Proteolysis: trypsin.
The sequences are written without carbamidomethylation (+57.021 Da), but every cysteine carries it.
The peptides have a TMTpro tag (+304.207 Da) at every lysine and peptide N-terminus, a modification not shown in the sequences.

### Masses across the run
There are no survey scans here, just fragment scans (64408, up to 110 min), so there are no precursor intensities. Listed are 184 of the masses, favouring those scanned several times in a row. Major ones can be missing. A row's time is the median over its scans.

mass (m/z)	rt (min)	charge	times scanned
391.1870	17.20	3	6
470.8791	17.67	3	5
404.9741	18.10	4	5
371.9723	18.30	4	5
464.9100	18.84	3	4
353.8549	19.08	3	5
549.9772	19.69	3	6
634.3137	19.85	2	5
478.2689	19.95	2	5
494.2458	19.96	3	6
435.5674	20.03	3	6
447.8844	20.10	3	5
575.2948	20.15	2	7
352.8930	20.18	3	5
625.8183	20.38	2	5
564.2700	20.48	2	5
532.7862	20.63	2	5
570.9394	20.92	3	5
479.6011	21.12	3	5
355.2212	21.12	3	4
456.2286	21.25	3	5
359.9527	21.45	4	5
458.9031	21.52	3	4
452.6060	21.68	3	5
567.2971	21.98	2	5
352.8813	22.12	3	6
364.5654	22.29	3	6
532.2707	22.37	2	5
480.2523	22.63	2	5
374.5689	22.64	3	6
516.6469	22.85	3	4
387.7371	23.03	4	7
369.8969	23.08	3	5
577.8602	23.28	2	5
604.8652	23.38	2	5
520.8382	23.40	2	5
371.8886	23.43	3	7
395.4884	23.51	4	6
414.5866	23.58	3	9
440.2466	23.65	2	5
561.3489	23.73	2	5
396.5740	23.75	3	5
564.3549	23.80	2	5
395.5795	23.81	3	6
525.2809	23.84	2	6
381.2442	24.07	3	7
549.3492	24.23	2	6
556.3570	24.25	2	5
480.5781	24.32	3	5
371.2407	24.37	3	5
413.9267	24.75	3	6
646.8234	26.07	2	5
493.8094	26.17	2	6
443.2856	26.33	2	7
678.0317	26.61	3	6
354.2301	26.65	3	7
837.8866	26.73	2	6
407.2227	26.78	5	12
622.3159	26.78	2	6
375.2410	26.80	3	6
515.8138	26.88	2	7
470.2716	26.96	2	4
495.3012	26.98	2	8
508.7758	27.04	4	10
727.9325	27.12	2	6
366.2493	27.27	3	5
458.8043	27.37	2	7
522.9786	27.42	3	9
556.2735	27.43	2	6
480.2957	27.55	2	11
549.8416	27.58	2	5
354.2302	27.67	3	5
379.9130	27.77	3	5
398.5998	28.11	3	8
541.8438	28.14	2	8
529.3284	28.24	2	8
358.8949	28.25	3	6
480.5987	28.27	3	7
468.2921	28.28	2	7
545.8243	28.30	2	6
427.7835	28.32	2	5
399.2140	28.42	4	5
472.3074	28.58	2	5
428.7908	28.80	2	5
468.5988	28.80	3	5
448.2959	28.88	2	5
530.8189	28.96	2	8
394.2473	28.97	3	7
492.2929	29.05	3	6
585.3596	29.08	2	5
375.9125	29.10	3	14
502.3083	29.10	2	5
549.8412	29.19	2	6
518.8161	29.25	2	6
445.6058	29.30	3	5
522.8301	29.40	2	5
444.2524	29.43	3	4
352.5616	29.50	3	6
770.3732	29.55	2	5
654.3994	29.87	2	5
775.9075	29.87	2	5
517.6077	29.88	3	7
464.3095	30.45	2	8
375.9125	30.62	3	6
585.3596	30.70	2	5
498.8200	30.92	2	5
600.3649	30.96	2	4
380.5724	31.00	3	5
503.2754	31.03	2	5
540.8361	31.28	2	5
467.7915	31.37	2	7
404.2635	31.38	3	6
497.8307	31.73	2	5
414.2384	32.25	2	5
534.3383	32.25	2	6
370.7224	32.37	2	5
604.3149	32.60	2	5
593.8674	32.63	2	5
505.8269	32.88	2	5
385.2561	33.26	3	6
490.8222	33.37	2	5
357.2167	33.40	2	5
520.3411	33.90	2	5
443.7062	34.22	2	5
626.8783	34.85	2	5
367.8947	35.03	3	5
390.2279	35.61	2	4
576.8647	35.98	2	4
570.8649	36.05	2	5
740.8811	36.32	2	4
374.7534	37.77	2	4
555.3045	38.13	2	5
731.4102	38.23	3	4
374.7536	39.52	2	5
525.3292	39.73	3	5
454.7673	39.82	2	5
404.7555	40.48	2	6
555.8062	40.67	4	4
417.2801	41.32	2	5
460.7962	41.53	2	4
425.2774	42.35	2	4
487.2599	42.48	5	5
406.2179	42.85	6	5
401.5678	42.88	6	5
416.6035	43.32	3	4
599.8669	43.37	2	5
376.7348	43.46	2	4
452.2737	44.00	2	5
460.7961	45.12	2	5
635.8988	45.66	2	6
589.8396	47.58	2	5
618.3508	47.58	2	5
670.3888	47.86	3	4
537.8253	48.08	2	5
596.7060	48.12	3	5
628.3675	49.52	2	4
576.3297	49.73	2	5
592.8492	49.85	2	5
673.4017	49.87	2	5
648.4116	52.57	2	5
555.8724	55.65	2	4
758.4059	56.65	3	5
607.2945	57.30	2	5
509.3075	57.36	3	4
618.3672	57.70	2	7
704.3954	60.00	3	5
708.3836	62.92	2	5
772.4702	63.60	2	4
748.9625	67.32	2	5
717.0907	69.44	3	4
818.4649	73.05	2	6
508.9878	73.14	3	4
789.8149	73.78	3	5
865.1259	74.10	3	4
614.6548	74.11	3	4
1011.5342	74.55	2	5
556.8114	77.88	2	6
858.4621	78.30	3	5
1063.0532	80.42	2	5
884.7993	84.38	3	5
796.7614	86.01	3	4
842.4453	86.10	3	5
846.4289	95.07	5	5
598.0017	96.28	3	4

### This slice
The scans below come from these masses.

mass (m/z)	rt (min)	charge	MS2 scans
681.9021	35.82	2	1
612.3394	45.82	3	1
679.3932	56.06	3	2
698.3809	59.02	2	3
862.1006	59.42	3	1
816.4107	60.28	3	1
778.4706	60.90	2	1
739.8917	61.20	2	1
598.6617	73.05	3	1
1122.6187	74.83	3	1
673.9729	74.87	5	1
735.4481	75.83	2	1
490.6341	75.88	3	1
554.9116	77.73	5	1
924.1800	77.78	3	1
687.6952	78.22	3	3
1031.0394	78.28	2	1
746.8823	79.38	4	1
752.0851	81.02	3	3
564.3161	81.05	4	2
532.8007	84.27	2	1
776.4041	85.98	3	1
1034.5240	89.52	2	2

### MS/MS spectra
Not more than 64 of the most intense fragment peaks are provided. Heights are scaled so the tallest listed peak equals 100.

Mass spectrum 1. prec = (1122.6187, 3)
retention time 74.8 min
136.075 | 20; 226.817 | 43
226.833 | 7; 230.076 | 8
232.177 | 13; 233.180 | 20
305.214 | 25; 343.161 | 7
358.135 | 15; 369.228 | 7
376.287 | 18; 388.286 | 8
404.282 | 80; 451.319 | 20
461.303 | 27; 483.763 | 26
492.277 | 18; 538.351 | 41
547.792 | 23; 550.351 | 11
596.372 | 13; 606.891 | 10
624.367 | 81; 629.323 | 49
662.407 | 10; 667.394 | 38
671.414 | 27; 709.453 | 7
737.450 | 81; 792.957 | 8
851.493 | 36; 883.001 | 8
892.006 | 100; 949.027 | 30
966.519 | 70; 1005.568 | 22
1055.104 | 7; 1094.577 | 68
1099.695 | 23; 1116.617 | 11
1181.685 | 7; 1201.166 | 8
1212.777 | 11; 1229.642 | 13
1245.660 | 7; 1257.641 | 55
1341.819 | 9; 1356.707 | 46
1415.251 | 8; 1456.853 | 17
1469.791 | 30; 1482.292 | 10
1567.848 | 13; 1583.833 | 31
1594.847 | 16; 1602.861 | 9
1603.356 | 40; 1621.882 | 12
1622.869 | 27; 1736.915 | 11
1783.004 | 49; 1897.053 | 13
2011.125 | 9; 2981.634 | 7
Interpreted peaks: 451.32 y1 +K | 538.35 y2 +S | 667.39 y3 +E | 1099.70 y4 +K | 550.35 y4²⁺ | 1212.78 y5 +L | 606.89 y5²⁺ | 1341.82 y6 +E | 671.41 y6²⁺ | 1456.85 y7 +D | 792.96 y8²⁺ +Q | 1783.00 y10 +PT | 892.01 y10²⁺ | 1897.05 y11 +N | 949.03 y11²⁺ | 1005.57 y12²⁺ +L | 1055.10 y13²⁺ +V | 404.28 b1 +V | 461.30 b2 +G | 624.37 b3 +Y | 737.45 b4 +I | 851.49 b5 +N | 966.52 b6 +D | 1094.58 b7 +Q | 1257.64 b8 +Y | 1356.71 b9 +V | 1469.79 b10 +L | 1583.83 b11 +N | 662.41 y6-H2O²⁺ | 883.00 y10-H2O²⁺ | 376.29 a1 | 596.37 a3 | 709.45 a4 | 1229.64 a8 | 1116.62 prec-H2O³⁺ | 230.08 ND internal | 343.16 IND internal | 358.14 NDQ internal | 136.08 Imm-Y | 305.21 intact tag
Leading candidate: VGYINDQYVLNPTQDELKESK
Chance of being right: 99%
Alternatives: none found

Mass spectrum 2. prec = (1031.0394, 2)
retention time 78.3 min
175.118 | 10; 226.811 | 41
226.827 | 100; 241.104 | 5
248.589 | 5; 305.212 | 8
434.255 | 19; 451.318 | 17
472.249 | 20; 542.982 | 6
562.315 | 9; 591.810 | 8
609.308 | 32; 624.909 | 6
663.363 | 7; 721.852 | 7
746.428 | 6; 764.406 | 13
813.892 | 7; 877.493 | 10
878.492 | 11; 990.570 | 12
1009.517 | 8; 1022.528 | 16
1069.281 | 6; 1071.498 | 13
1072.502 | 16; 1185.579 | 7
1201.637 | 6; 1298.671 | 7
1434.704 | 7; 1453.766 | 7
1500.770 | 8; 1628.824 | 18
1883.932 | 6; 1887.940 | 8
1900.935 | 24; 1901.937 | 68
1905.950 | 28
Interpreted peaks: 175.12 y1 +R | 472.25 y4 +PAE | 609.31 y5 +H | 1071.50 y8 +WFE | 434.26 b1 +E | 562.32 b3 +GA | 663.36 b4 +T | 764.41 b5 +T | 877.49 b6 +L | 990.57 b7 +L | 1022.53 prec-NH3²⁺ | 305.21 intact tag | 878.49 b6 iso1 | 1072.50 y8 iso1
Leading candidate: EGATTLLWFEHPAER
Chance of being right: 99%
Alternatives: none found

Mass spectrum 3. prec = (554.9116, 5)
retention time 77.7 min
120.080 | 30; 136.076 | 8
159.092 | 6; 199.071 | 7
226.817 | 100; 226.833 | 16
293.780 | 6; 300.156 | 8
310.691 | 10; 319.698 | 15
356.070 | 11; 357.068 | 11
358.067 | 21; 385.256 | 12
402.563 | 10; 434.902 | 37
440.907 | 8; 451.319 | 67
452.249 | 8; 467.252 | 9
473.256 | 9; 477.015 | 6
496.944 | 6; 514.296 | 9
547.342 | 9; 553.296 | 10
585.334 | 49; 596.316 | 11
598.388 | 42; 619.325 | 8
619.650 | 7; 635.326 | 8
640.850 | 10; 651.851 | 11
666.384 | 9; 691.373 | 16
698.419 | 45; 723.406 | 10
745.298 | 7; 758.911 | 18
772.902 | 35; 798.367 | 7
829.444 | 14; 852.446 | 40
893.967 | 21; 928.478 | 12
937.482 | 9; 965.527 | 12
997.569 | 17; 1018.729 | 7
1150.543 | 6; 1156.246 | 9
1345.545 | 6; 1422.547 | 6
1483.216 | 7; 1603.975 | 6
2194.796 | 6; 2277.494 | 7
Interpreted peaks: 451.32 y1 +K | 598.39 y2 +F | 547.34 b2 +EL | 640.85 b8²⁺ | 691.37 b9²⁺ +T | 772.90 b10²⁺ +Y | 829.44 b11²⁺ +L | 553.30 b11³⁺ | 893.97 b12²⁺ +E | 596.32 b12³⁺ | 937.48 b13²⁺ +S | 852.45 y12-NH3²⁺ | 928.48 b13-H2O²⁺ | 120.08 Imm-F | 136.08 Imm-Y
Leading candidate: ELIPHRDDTYLESVTVFK
Chance of being right: 99%
Alternatives: none found
Likely also present: M[+15.9949]TIGEIIAEPLR [z=3] - 385.26 y3 | 514.30 y4 | 585.33 y5 | 666.38 b3 | 698.42 y6 | 723.41 b4 | 965.53 b6 | 997.57 y9

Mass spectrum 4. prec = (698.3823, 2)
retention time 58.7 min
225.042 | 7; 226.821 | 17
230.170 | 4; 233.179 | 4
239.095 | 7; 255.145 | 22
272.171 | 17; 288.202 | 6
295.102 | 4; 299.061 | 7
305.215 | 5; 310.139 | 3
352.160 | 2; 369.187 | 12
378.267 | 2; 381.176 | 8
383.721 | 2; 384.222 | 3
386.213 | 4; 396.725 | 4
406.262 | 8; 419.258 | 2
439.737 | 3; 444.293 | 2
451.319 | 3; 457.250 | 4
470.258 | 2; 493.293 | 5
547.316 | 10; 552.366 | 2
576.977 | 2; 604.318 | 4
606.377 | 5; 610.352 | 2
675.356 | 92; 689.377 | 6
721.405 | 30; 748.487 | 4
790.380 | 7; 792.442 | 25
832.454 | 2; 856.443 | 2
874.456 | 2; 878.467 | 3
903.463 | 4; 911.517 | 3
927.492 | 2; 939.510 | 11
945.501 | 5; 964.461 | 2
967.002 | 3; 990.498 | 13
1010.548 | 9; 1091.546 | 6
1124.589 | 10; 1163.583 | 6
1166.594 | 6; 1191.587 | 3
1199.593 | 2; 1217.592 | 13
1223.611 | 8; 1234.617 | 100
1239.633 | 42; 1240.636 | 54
Interpreted peaks: 272.17 y2 +PR | 386.21 y3 +N | 457.25 y4 +A | 604.32 y5 +F | 675.36 y6 +A | 790.38 y7 +D | 903.46 y8 +L | 990.50 y9 +S | 406.26 b1 +T | 493.29 b2 +S | 606.38 b3 +L | 721.41 b4 +D | 792.44 b5 +A | 939.51 b6 +F | 1010.55 b7 +A | 1124.59 b8 +N | 255.15 y2-NH3 | 369.19 y3-NH3 | 378.27 a1 | 911.52 a6 | 689.38 prec-H2O²⁺ | 305.22 intact tag
Leading candidate: TSLDAFANPR
Chance of being right: 99%
Alternatives: none found

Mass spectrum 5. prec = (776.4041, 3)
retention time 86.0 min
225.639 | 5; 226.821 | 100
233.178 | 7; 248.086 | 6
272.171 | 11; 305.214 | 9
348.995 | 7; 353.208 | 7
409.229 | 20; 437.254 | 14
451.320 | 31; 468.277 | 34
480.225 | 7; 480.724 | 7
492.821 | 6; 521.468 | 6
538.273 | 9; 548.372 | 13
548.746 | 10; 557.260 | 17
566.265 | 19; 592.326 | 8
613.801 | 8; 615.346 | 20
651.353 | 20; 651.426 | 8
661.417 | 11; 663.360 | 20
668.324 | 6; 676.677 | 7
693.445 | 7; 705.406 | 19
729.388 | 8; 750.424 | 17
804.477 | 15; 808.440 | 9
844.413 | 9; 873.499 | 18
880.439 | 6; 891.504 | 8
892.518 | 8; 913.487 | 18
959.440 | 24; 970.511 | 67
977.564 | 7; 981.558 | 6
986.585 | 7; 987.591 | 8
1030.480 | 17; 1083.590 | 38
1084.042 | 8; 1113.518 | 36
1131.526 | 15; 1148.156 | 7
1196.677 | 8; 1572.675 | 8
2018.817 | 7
Interpreted peaks: 272.17 y2 +PR | 409.23 y3 +H | 538.27 y4 +E | 651.35 y5 +I | 750.42 y6 +V | 913.49 y7 +Y | 970.51 y8 +G | 1083.59 y9 +L | 1196.68 y10 +I | 468.28 b1 +Y | 615.35 b2 +F | 729.39 b3 +N | 844.41 b4 +D | 959.44 b5 +D | 1030.48 b6 +A | 1131.53 b7 +T | 1113.52 b7-H2O | 305.21 intact tag
Leading candidate: YFNDDATILGYVIEHPR
Chance of being right: 99%
Alternatives: none found

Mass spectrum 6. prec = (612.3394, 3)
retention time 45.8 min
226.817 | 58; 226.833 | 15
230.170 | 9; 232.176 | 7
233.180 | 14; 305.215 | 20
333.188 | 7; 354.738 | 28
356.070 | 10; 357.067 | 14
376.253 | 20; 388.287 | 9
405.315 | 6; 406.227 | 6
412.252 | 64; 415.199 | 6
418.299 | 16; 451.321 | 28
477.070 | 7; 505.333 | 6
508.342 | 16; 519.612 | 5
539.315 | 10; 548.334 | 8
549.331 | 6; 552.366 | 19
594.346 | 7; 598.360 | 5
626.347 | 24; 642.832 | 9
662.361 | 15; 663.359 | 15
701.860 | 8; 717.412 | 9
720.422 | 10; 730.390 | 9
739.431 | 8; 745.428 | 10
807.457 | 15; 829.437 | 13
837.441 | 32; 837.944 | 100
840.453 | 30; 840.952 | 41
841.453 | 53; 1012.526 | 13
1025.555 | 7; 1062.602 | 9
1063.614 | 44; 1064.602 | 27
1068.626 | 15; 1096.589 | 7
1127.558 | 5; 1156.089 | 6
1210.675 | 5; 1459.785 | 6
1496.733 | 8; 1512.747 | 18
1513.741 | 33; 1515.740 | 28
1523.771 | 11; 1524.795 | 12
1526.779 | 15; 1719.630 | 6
Interpreted peaks: 451.32 y1 +K | 552.37 y2 +T | 354.74 y3²⁺ +R | 412.25 y4²⁺ +D | 1025.56 y6 +SD | 1096.59 y7 +A | 730.39 y10²⁺ +YSI | 376.25 b1 +A | 539.32 b2 +Y | 626.35 b3 +S | 739.43 b4 +I | 1012.53 b7 +ASD | 1127.56 b8 +D | 305.22 intact tag
Leading candidate: AYSIASDDRTK
Chance of being right: 90%
Alternatives: none found

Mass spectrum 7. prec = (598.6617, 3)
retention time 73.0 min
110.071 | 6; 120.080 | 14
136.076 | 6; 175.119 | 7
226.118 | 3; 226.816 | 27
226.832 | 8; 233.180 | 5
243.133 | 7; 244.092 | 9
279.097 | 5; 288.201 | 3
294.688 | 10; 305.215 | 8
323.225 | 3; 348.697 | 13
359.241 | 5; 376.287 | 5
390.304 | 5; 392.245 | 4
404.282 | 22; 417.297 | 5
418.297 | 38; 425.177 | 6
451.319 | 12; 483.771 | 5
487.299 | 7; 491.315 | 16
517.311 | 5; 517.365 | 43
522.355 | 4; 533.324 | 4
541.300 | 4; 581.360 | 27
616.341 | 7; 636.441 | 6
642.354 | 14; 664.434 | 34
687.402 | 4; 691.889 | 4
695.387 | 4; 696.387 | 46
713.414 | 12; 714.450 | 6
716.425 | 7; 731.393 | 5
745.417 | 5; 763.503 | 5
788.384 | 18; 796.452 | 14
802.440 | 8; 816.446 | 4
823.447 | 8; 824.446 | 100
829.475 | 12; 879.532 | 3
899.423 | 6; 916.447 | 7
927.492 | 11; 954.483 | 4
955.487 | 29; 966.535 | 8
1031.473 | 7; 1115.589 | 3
Interpreted peaks: 175.12 y1 +R | 288.20 y2 +L | 359.24 y3 +A | 487.30 y4 +Q | 616.34 y5 +E | 788.38 y7 +GD | 916.45 y8 +Q | 1031.47 y9 +D | 404.28 b1 +V | 517.37 b2 +L | 664.43 b3 +F | 763.50 b4 +V | 899.42 y8-NH3 | 376.29 a1 | 636.44 a3 | 120.08 Imm-F | 305.22 intact tag
Leading candidate: VLFVDQGDEQALR
Chance of being right: 99%
Alternatives: none found

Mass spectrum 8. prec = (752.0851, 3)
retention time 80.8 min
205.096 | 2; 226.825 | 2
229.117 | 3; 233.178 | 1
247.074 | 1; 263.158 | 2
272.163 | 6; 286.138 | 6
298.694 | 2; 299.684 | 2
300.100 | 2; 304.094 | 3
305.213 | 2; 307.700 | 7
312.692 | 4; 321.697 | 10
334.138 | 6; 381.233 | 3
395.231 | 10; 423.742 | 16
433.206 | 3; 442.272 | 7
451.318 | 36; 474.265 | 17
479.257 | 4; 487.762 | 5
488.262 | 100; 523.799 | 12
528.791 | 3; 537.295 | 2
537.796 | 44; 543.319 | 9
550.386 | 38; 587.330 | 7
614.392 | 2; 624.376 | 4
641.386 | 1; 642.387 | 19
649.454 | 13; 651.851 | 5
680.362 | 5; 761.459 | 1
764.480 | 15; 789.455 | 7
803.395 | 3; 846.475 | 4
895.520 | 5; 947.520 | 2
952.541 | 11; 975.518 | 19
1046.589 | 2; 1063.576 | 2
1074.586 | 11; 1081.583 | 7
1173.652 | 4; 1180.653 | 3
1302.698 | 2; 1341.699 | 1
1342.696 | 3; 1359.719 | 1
Interpreted peaks: 451.32 y1 +K | 550.39 y2 +V | 649.45 y3 +V | 764.48 y4 +D | 895.52 y5 +M | 952.54 y6 +G | 1081.58 y7 +E | 1180.65 y8 +V | 442.27 b1 +H | 543.32 b2 +T | 272.16 b2²⁺ | 642.39 b3 +V | 321.70 b3²⁺ | 789.46 b4 +F | 395.23 b4²⁺ | 846.48 b5 +G | 423.74 b5²⁺ | 975.52 b6 +E | 488.26 b6²⁺ | 1074.59 b7 +V | 537.80 b7²⁺ | 1173.65 b8 +V | 587.33 b8²⁺ | 1302.70 b9 +E | 651.85 b9²⁺ | 1359.72 b10 +G | 680.36 b10²⁺ | 803.40 b12²⁺ +MD | 1063.58 y7-H2O | 263.16 b2-H2O²⁺ | 624.38 b3-H2O | 312.69 b3-H2O²⁺ | 479.26 b6-H2O²⁺ | 528.79 b7-H2O²⁺ | 1341.70 b10-H2O | 614.39 a3 | 761.46 a4 | 947.52 a6 | 1046.59 a7 | 205.10 FG internal | 229.12 EV internal | 247.07 MD internal | 286.14 GEV internal | 304.09 GMD internal | 334.14 FGE internal | 433.21 VFGE internal | 305.21 intact tag
Leading candidate: HTVFGEVVEGMDVVK
Chance of being right: 99%
Alternatives: none found

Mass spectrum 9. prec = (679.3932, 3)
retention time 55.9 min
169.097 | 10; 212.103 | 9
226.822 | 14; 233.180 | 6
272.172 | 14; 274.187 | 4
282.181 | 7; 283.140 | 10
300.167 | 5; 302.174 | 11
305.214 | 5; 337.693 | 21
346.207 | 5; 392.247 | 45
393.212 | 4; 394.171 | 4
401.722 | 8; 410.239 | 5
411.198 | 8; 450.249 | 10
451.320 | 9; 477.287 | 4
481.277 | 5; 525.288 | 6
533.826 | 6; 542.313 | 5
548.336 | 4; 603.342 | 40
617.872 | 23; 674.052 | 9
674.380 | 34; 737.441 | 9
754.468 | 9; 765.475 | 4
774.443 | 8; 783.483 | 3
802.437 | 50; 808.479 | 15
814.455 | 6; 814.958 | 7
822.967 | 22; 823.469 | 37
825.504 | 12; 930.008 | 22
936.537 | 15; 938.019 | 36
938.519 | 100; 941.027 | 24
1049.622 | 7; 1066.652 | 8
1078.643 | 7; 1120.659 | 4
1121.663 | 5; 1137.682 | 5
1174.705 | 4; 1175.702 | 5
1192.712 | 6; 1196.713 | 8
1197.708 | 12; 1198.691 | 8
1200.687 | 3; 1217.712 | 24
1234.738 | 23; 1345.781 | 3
Interpreted peaks: 272.17 y2 +PR | 542.31 y4 +NR | 754.47 y6 +VI | 825.50 y7 +A | 477.29 y8²⁺ +Q | 1066.65 y9 +L | 533.83 y9²⁺ | 1137.68 y10 +A | 1234.74 y11 +P | 617.87 y11²⁺ | 774.44 y14²⁺ +NAQ | 822.97 y15²⁺ +P | 392.25 b1 +S | 603.34 b3 +PN | 674.38 b4 +A | 802.44 b5 +Q | 525.29 y4-NH3 | 737.44 y6-NH3 | 808.48 y7-NH3 | 936.54 y8-NH3 | 1049.62 y9-NH3 | 1120.66 y10-NH3 | 1217.71 y11-NH3 | 1345.78 y12-NH3 | 814.46 y15-NH3²⁺ | 169.10 PA internal | 212.10 PN internal | 282.18 PAL internal | 283.14 PNA internal | 410.24 QPAL internal | 411.20 PNAQ internal | 481.28 PALQA internal | 305.21 intact tag | 814.96 y15-NH3²⁺ iso1 | 823.47 y15²⁺ iso1 | 1121.66 y10-NH3 iso1
Leading candidate: SPNAQPALQAVINRPR
Chance of being right: 99%
Alternatives: none found

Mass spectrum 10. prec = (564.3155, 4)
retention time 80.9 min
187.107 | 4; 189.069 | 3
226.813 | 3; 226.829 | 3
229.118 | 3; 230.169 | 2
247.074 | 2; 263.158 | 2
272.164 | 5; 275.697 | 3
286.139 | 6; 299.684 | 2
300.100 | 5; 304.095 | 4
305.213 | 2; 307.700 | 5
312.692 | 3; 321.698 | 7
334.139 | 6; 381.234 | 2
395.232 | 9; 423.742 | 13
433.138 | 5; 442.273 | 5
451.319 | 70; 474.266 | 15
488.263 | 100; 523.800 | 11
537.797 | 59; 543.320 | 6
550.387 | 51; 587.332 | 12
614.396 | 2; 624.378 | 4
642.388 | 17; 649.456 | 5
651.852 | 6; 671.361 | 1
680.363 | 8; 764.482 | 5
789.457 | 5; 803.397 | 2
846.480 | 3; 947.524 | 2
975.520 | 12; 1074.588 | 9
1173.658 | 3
Same neutral mass as scan 8, in a different charge state and at about the same time. The peaks in common include that scan's b8²⁺, b9²⁺, b10²⁺, b12²⁺, y1, y2, y3 and y4.
Interpreted peaks: 451.32 y1 +K | 550.39 y2 +V | 275.70 y2²⁺ | 649.46 y3 +V | 764.48 y4 +D | 442.27 b1 +H | 543.32 b2 +T | 272.16 b2²⁺ | 642.39 b3 +V | 321.70 b3²⁺ | 789.46 b4 +F | 395.23 b4²⁺ | 846.48 b5 +G | 423.74 b5²⁺ | 975.52 b6 +E | 488.26 b6²⁺ | 1074.59 b7 +V | 537.80 b7²⁺ | 1173.66 b8 +V | 587.33 b8²⁺ | 651.85 b9²⁺ +E | 680.36 b10²⁺ +G | 803.40 b12²⁺ +MD | 263.16 b2-H2O²⁺ | 624.38 b3-H2O | 312.69 b3-H2O²⁺ | 671.36 b10-H2O²⁺ | 614.40 a3 | 947.52 a6 | 189.07 GM internal | 229.12 EV internal | 247.07 MD internal | 286.14 GEV internal | 304.10 GMD internal | 334.14 FGE internal | 433.14 EGMD internal | 305.21 intact tag
Leading candidate: HTVFGEVVEGMDVVK
Chance of being right: 99%
Alternatives: none found

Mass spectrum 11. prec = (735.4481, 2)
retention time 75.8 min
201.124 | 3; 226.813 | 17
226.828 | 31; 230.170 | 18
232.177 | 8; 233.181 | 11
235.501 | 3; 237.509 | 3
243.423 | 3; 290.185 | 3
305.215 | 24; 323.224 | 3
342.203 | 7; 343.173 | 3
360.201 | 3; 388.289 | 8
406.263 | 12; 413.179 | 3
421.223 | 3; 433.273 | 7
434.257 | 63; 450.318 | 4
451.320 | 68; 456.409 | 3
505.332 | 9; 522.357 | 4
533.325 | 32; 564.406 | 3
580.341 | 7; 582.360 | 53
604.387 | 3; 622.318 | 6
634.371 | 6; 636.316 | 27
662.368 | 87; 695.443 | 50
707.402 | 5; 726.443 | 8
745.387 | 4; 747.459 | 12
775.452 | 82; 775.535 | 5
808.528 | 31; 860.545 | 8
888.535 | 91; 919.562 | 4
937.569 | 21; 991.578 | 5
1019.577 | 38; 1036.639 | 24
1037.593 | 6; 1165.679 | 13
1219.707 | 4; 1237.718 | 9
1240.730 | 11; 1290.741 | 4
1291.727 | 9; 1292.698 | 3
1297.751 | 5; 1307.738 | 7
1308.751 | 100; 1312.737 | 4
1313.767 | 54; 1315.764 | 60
Interpreted peaks: 451.32 y1 +K | 582.36 y2 +M | 695.44 y3 +L | 808.53 y4 +L | 937.57 y5 +E | 1036.64 y6 +V | 434.26 b1 +E | 533.33 b2 +V | 662.37 b3 +E | 775.45 b4 +L | 888.54 b5 +L | 1019.58 b6 +M | 919.56 y5-H2O | 406.26 a1 | 505.33 a2 | 634.37 a3 | 747.46 a4 | 860.55 a5 | 991.58 a6 | 726.44 prec-H2O²⁺ | 342.20 VEL internal | 305.22 intact tag
Leading candidate: EVELLMK
Chance of being right: 99%
Alternatives: none found

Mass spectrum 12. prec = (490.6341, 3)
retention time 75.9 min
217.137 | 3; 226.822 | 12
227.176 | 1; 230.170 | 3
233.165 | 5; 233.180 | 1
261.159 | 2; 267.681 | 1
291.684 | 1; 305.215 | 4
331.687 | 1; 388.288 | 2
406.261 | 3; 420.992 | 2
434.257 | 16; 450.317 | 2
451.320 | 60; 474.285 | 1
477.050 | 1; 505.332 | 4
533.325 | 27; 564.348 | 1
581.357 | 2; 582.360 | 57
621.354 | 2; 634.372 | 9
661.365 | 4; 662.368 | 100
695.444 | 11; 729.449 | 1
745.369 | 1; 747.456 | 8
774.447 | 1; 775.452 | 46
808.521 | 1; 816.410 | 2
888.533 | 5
Same neutral mass as scan 11, in a different charge state and at about the same time. Recurring here: scan 11's b2, b3, b4, b5, y1, y2, y3 and y4.
Interpreted peaks: 451.32 y1 +K | 582.36 y2 +M | 291.68 y2²⁺ | 695.44 y3 +L | 808.52 y4 +L | 434.26 b1 +E | 533.33 b2 +V | 662.37 b3 +E | 775.45 b4 +L | 888.53 b5 +L | 564.35 y2-H2O | 406.26 a1 | 505.33 a2 | 634.37 a3 | 747.46 a4 | 227.18 LL internal | 305.22 intact tag
Leading candidate: EVELLMK
Chance of being right: 99%
Alternatives: none found

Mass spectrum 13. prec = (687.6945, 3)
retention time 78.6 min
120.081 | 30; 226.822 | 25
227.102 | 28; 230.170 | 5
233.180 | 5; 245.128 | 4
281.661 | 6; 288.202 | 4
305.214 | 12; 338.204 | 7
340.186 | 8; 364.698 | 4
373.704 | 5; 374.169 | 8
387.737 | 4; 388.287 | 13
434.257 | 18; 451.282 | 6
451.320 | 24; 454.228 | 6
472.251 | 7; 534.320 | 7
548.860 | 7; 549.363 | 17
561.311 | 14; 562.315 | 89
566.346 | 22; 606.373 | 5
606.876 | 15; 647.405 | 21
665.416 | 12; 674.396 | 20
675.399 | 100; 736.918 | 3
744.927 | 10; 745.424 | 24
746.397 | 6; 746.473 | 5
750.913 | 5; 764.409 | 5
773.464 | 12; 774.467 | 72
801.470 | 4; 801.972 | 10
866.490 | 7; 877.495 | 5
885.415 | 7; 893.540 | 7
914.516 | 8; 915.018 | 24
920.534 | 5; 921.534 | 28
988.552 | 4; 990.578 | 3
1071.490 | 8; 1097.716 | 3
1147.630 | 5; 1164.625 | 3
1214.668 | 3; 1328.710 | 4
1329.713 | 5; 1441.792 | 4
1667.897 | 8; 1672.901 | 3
Same neutral mass as scan 2, at another charge and at about the same time. Shared peaks include scan 2's b1, b3, b5, b6, b7, y4 and y8.
Interpreted peaks: 472.25 y4 | 885.42 y7 +FEH | 1071.49 y8 +W | 434.26 b1 +E | 562.32 b3 +GA | 764.41 b5 +TT | 877.50 b6 +L | 990.58 b7 +L | 746.40 b5-H2O | 534.32 a3 | 120.08 Imm-F | 305.21 intact tag
Leading candidate: EGATTLLWFEHPAER
Chance of being right: 99%
Alternatives: none found
Likely also present: EQIVFPEINYDKVDK [z=4] - 451.32 y1 | 566.35 y2 | 665.42 y3 | 675.40 b3 | 774.47 b4 | 921.53 b5 | 1097.72 y4 | 1147.63 b7

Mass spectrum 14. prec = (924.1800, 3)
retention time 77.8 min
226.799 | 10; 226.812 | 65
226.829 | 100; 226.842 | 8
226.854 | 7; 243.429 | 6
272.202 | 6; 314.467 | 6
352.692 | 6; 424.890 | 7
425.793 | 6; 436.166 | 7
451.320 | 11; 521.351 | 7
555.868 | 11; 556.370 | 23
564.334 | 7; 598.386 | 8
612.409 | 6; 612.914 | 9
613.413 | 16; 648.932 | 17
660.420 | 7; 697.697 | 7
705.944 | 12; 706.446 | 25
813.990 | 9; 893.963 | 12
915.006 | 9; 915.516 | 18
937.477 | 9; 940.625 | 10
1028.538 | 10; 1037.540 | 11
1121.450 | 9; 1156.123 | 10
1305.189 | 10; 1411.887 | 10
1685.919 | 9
The same neutral mass as scan 3, at another charge and at about the same time. The peaks in common include that scan's b12²⁺, b13²⁺, y1 and y2.
Interpreted peaks: 451.32 y1 +K | 598.39 y2 +F | 660.42 b3 +ELI | 893.96 b12²⁺ | 937.48 b13²⁺ +S | 1037.54 b15²⁺ +VT | 1028.54 b15-H2O²⁺
Leading candidate: ELIPHRDDTYLESVTVFK
Chance of being right: 90%
Alternatives: none found

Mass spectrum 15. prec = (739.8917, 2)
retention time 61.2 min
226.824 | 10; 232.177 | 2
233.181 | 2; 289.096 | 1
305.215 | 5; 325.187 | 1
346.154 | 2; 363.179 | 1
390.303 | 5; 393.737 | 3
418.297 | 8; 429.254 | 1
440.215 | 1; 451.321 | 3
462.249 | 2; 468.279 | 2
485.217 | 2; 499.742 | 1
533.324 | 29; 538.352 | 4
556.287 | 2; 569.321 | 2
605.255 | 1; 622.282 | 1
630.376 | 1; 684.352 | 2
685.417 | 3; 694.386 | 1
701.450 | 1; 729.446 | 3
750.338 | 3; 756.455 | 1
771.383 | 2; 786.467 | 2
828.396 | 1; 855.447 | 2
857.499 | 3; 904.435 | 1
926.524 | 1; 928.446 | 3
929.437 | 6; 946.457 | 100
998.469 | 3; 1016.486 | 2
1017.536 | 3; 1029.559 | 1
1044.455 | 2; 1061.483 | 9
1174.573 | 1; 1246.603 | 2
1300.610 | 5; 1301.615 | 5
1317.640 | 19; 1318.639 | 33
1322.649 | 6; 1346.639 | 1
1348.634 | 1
Interpreted peaks: 363.18 y3 +GMR | 462.25 y4 +V | 622.28 y5 +C | 750.34 y7 +GA | 946.46 y9 +PV | 1061.48 y10 +D | 418.30 b1 +I | 533.32 b2 +D | 630.38 b3 +P | 729.45 b4 +V | 786.47 b5 +G | 857.50 b6 +A | 1017.54 b7 +C | 346.15 y3-NH3 | 605.26 y5-NH3 | 929.44 y9-NH3 | 1044.46 y10-NH3 | 390.30 a1 | 701.45 a4 | 289.10 GAC internal | 325.19 PVGA internal | 485.22 PVGAC internal | 305.22 intact tag
Leading candidate: IDPVGACVGMR
Chance of being right: 99%
Alternatives: none found

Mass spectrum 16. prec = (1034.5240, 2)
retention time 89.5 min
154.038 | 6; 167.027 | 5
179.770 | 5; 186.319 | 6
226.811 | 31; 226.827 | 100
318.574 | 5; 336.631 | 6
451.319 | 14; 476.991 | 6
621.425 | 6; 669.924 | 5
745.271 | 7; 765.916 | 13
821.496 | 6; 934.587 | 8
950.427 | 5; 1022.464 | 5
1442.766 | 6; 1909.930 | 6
Interpreted peaks: no ion series assigned
Leading candidate: none found

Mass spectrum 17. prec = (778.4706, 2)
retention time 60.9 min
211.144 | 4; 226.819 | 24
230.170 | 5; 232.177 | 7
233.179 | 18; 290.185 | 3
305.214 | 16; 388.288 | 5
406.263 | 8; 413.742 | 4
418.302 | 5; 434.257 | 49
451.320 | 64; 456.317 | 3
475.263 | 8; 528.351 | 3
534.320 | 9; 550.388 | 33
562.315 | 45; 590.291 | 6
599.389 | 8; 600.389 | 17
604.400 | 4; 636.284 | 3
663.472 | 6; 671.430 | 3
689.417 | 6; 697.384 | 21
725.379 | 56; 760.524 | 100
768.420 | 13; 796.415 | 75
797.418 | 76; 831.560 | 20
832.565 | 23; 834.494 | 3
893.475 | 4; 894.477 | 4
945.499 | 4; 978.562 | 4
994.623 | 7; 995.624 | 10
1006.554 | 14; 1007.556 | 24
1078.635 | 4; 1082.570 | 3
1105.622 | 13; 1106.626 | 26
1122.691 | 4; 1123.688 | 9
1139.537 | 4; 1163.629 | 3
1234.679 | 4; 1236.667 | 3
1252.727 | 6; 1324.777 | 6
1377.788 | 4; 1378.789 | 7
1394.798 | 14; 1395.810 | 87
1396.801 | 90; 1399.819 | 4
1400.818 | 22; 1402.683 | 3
Interpreted peaks: 451.32 y1 +K | 550.39 y2 +V | 663.47 y3 +L | 760.52 y4 +P | 831.56 y5 +A | 994.62 y6 +Y | 1122.69 y7 +Q | 434.26 b1 +E | 562.32 b2 +Q | 725.38 b3 +Y | 796.42 b4 +A | 893.48 b5 +P | 1006.55 b6 +L | 1105.62 b7 +V | 406.26 a1 | 534.32 a2 | 697.38 a3 | 768.42 a4 | 978.56 a6 | 211.14 PL internal | 305.21 intact tag | 797.42 b4 iso1 | 894.48 b5 iso1
Leading candidate: EQYAPLVK
Chance of being right: 99%
Alternatives: none found

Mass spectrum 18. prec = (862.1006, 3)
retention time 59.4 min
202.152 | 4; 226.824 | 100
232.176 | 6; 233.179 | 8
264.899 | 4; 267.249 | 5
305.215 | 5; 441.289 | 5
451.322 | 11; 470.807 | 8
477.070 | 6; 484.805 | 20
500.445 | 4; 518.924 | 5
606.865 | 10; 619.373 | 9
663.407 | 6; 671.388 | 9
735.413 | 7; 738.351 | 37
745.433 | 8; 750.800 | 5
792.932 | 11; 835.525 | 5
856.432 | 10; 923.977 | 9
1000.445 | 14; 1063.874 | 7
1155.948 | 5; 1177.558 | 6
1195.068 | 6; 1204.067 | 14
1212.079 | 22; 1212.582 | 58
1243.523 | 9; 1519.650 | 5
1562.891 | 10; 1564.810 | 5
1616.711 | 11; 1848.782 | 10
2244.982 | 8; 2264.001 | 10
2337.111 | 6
Interpreted peaks: 738.35 y6 | 1000.45 y8 +FD | 1243.52 y10 +QD | 1519.65 y12 +FE | 1616.71 y13 +P | 441.29 b3²⁺ +KGS | 484.81 b4²⁺ +S | 606.87 b6²⁺ +PF | 671.39 b7²⁺ +E | 735.41 b8²⁺ +Q | 792.93 b9²⁺ +D | 923.98 b11²⁺ +FD | 856.43 prec-NH3³⁺ | 305.22 intact tag
Leading candidate: KGSSPFEQDFDSQNYAR
Chance of being right: 99%
Alternatives: none found

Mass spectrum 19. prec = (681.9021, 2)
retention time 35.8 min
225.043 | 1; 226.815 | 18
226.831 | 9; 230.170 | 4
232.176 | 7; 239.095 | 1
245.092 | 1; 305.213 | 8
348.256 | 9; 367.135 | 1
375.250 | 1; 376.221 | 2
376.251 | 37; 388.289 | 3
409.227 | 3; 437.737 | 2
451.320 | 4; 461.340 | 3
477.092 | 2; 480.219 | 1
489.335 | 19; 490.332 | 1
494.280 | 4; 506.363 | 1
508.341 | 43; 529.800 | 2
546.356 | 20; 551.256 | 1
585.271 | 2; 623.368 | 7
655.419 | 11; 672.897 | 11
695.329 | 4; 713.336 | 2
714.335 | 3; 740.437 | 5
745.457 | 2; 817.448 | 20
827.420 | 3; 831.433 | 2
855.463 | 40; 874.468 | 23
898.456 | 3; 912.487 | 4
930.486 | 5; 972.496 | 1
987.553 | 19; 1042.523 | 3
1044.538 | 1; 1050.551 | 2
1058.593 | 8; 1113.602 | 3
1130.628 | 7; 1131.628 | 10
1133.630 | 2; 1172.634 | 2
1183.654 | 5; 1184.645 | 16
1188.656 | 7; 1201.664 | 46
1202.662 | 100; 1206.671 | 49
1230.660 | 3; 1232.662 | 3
Interpreted peaks: 451.32 y1 +K | 508.34 y2 +G | 623.37 y3 +D | 817.45 y5 +HG | 409.23 y5²⁺ | 874.47 y6 +G | 437.74 y6²⁺ | 987.55 y7 +L | 494.28 y7²⁺ | 376.25 b1 +A | 489.34 b2 +L | 546.36 b3 +G | 740.44 b5 +HG | 855.46 b6 +D | 912.49 b7 +G | 490.33 y2-H2O | 348.26 a1 | 461.34 a2 | 672.90 prec-H2O²⁺ | 367.14 GHGD internal | 305.21 intact tag
Leading candidate: ALGHGDGK
Chance of being right: 99%
Alternatives: none found

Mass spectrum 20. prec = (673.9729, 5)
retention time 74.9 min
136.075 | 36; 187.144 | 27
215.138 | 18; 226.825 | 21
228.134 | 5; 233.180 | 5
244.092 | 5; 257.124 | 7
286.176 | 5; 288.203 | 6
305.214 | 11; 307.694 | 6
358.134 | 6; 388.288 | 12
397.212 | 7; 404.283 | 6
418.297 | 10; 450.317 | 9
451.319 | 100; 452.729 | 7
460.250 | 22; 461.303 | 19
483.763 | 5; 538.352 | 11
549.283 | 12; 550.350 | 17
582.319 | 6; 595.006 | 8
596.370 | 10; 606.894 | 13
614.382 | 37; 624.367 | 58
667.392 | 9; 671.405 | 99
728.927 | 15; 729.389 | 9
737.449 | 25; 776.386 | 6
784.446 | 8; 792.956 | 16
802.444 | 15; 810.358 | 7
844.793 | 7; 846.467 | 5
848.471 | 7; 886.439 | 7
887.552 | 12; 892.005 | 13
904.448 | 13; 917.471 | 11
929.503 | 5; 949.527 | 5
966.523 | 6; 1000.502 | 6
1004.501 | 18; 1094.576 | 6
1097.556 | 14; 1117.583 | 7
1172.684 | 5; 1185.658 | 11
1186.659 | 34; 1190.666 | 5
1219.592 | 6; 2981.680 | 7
Same neutral mass as scan 1, at another charge and at about the same time. Shared peaks include scan 1's b7, y1, y2, y3, y4²⁺, y5²⁺, y8²⁺ and y10²⁺.
Interpreted peaks: 451.32 y1 +K | 538.35 y2 +S | 667.39 y3 +E | 550.35 y4²⁺ +K | 606.89 y5²⁺ +L | 728.93 y7²⁺ +DE | 792.96 y8²⁺ +Q | 892.01 y10²⁺ +PT | 595.01 y10³⁺ | 404.28 b1 +V | 461.30 b2 +G | 624.37 b3 +Y | 737.45 b4 +I | 966.52 b6 +ND | 1094.58 b7 +Q | 784.45 y8-NH3²⁺ | 596.37 a3 | 228.13 IN internal | 244.09 DQ internal | 358.13 NDQ internal | 136.08 Imm-Y | 305.21 intact tag
Leading candidate: VGYINDQYVLNPTQDELKESK
Chance of being right: 99%
Alternatives: none found
Likely also present: GGYFPVPPVDSAQDIR [z=3] - 288.20 y2 | 582.32 b3 | 729.39 b4 | 1000.50 y9 | 1097.56 y10

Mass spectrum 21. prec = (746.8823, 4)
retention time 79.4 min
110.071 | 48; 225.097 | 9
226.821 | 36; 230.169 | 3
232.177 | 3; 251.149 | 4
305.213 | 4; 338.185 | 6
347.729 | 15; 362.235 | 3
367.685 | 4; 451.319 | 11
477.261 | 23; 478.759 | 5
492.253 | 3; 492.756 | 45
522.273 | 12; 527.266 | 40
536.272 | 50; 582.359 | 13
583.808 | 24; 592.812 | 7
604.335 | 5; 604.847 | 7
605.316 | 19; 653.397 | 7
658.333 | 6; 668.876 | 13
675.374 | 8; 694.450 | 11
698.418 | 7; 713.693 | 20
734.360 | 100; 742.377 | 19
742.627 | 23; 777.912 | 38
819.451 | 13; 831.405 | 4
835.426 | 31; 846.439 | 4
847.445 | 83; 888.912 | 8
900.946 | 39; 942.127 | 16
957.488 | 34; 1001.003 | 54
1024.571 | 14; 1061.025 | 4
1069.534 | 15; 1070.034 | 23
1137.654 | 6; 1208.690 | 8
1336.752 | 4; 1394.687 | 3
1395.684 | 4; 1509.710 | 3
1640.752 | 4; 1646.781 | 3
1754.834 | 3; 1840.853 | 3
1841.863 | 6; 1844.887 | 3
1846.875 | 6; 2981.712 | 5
Interpreted peaks: 694.45 y3 +SKR | 347.73 y3²⁺ | 1024.57 y6 +SQD | 1137.65 y7 +I | 1208.69 y8 +A | 604.85 y8²⁺ | 1336.75 y9 +Q | 668.88 y9²⁺ | 777.91 y11²⁺ +SM | 835.43 y12²⁺ +D | 900.95 y13²⁺ +M | 957.49 y14²⁺ +L | 1001.00 y15²⁺ +S | 1069.53 y16²⁺ +H | 362.24 b1 +G | 477.26 b2 +D | 605.32 b3 +Q | 734.36 b4 +E | 847.45 b5 +I | 492.76 b6²⁺ +H | 536.27 b7²⁺ +S | 592.81 b8²⁺ +L | 658.33 b9²⁺ +M | 888.91 b13²⁺ | 1061.03 y16-NH3²⁺ | 527.27 b7-H2O²⁺ | 583.81 b8-H2O²⁺ | 819.45 a5 | 742.38 prec-H2O⁴⁺ | 742.63 prec-NH3⁴⁺ | 225.10 HS internal | 251.15 IH internal | 110.07 Imm-H | 305.21 intact tag | 1070.03 y16²⁺ iso1
Leading candidate: GDQEIHSLMDSMQAISQDSKR
Chance of being right: 99%
Alternatives: none found

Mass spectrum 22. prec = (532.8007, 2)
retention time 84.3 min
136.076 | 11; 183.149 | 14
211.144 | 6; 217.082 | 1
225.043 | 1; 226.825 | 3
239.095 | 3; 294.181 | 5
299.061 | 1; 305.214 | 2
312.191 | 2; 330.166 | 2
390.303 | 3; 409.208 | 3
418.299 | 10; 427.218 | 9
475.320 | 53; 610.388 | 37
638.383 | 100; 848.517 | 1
Interpreted peaks: no ion series assigned
Leading candidate: none found

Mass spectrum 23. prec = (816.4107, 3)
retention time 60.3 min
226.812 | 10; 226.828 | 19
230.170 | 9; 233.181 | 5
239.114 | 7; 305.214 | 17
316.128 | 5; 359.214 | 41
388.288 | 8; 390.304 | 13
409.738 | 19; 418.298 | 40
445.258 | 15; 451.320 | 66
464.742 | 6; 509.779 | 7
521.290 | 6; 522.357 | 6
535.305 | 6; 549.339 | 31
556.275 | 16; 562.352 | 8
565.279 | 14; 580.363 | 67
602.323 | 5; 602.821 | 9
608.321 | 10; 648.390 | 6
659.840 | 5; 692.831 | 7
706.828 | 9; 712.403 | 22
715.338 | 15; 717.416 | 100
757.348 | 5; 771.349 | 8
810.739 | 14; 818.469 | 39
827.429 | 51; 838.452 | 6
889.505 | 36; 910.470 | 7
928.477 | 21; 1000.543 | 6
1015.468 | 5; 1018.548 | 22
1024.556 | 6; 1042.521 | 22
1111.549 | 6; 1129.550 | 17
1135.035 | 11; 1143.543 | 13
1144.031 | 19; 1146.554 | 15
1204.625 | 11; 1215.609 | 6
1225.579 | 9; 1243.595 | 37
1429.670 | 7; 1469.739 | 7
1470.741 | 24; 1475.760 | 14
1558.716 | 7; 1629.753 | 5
Interpreted peaks: 451.32 y1 +K | 580.36 y2 +E | 717.42 y3 +H | 359.21 y3²⁺ | 818.47 y4 +T | 409.74 y4²⁺ | 889.51 y5 +A | 445.26 y5²⁺ | 1018.55 y6 +E | 509.78 y6²⁺ | 1204.63 y7 +W | 602.82 y7²⁺ | 659.84 y8²⁺ +N | 1015.47 y14²⁺ | 418.30 b1 +I | 549.34 b2 +M | 712.40 b3 +Y | 827.43 b4 +D | 928.48 b5 +T | 1042.52 b6 +N | 1129.55 b7 +S | 1243.60 b8 +N | 1429.67 b9 +W | 1558.72 b10 +E | 1629.75 b11 +A | 562.35 y2-H2O | 1000.54 y6-H2O | 910.47 b5-H2O | 1111.55 b7-H2O | 1225.58 b8-H2O | 390.30 a1 | 810.74 prec-NH3³⁺ | 239.11 TH internal | 316.13 WE internal | 305.21 intact tag
Leading candidate: IMYDTNSNWEATHEK
Chance of being right: 99%
Alternatives: none found

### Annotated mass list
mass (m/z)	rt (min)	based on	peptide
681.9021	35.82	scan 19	ALGHGDGK
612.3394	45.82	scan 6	AYSIASDDRTK
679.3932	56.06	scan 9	SPNAQPALQAVINRPR
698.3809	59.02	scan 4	TSLDAFANPR
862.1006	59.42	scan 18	KGSSPFEQDFDSQNYAR
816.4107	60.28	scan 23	IMYDTNSNWEATHEK
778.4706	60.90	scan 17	EQYAPLVK
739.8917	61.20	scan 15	IDPVGACVGMR
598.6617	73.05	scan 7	VLFVDQGDEQALR
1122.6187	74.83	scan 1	VGYINDQYVLNPTQDELKESK
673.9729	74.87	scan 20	VGYINDQYVLNPTQDELKESK
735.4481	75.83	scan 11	EVELLMK
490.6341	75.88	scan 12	EVELLMK
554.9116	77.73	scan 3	ELIPHRDDTYLESVTVFK
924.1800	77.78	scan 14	ELIPHRDDTYLESVTVFK
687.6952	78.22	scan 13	EGATTLLWFEHPAER
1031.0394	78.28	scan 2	EGATTLLWFEHPAER
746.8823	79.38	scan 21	GDQEIHSLMDSMQAISQDSKR
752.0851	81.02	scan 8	HTVFGEVVEGMDVVK
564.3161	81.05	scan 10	HTVFGEVVEGMDVVK
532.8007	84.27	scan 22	not assigned
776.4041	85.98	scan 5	YFNDDATILGYVIEHPR
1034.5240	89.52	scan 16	not assigned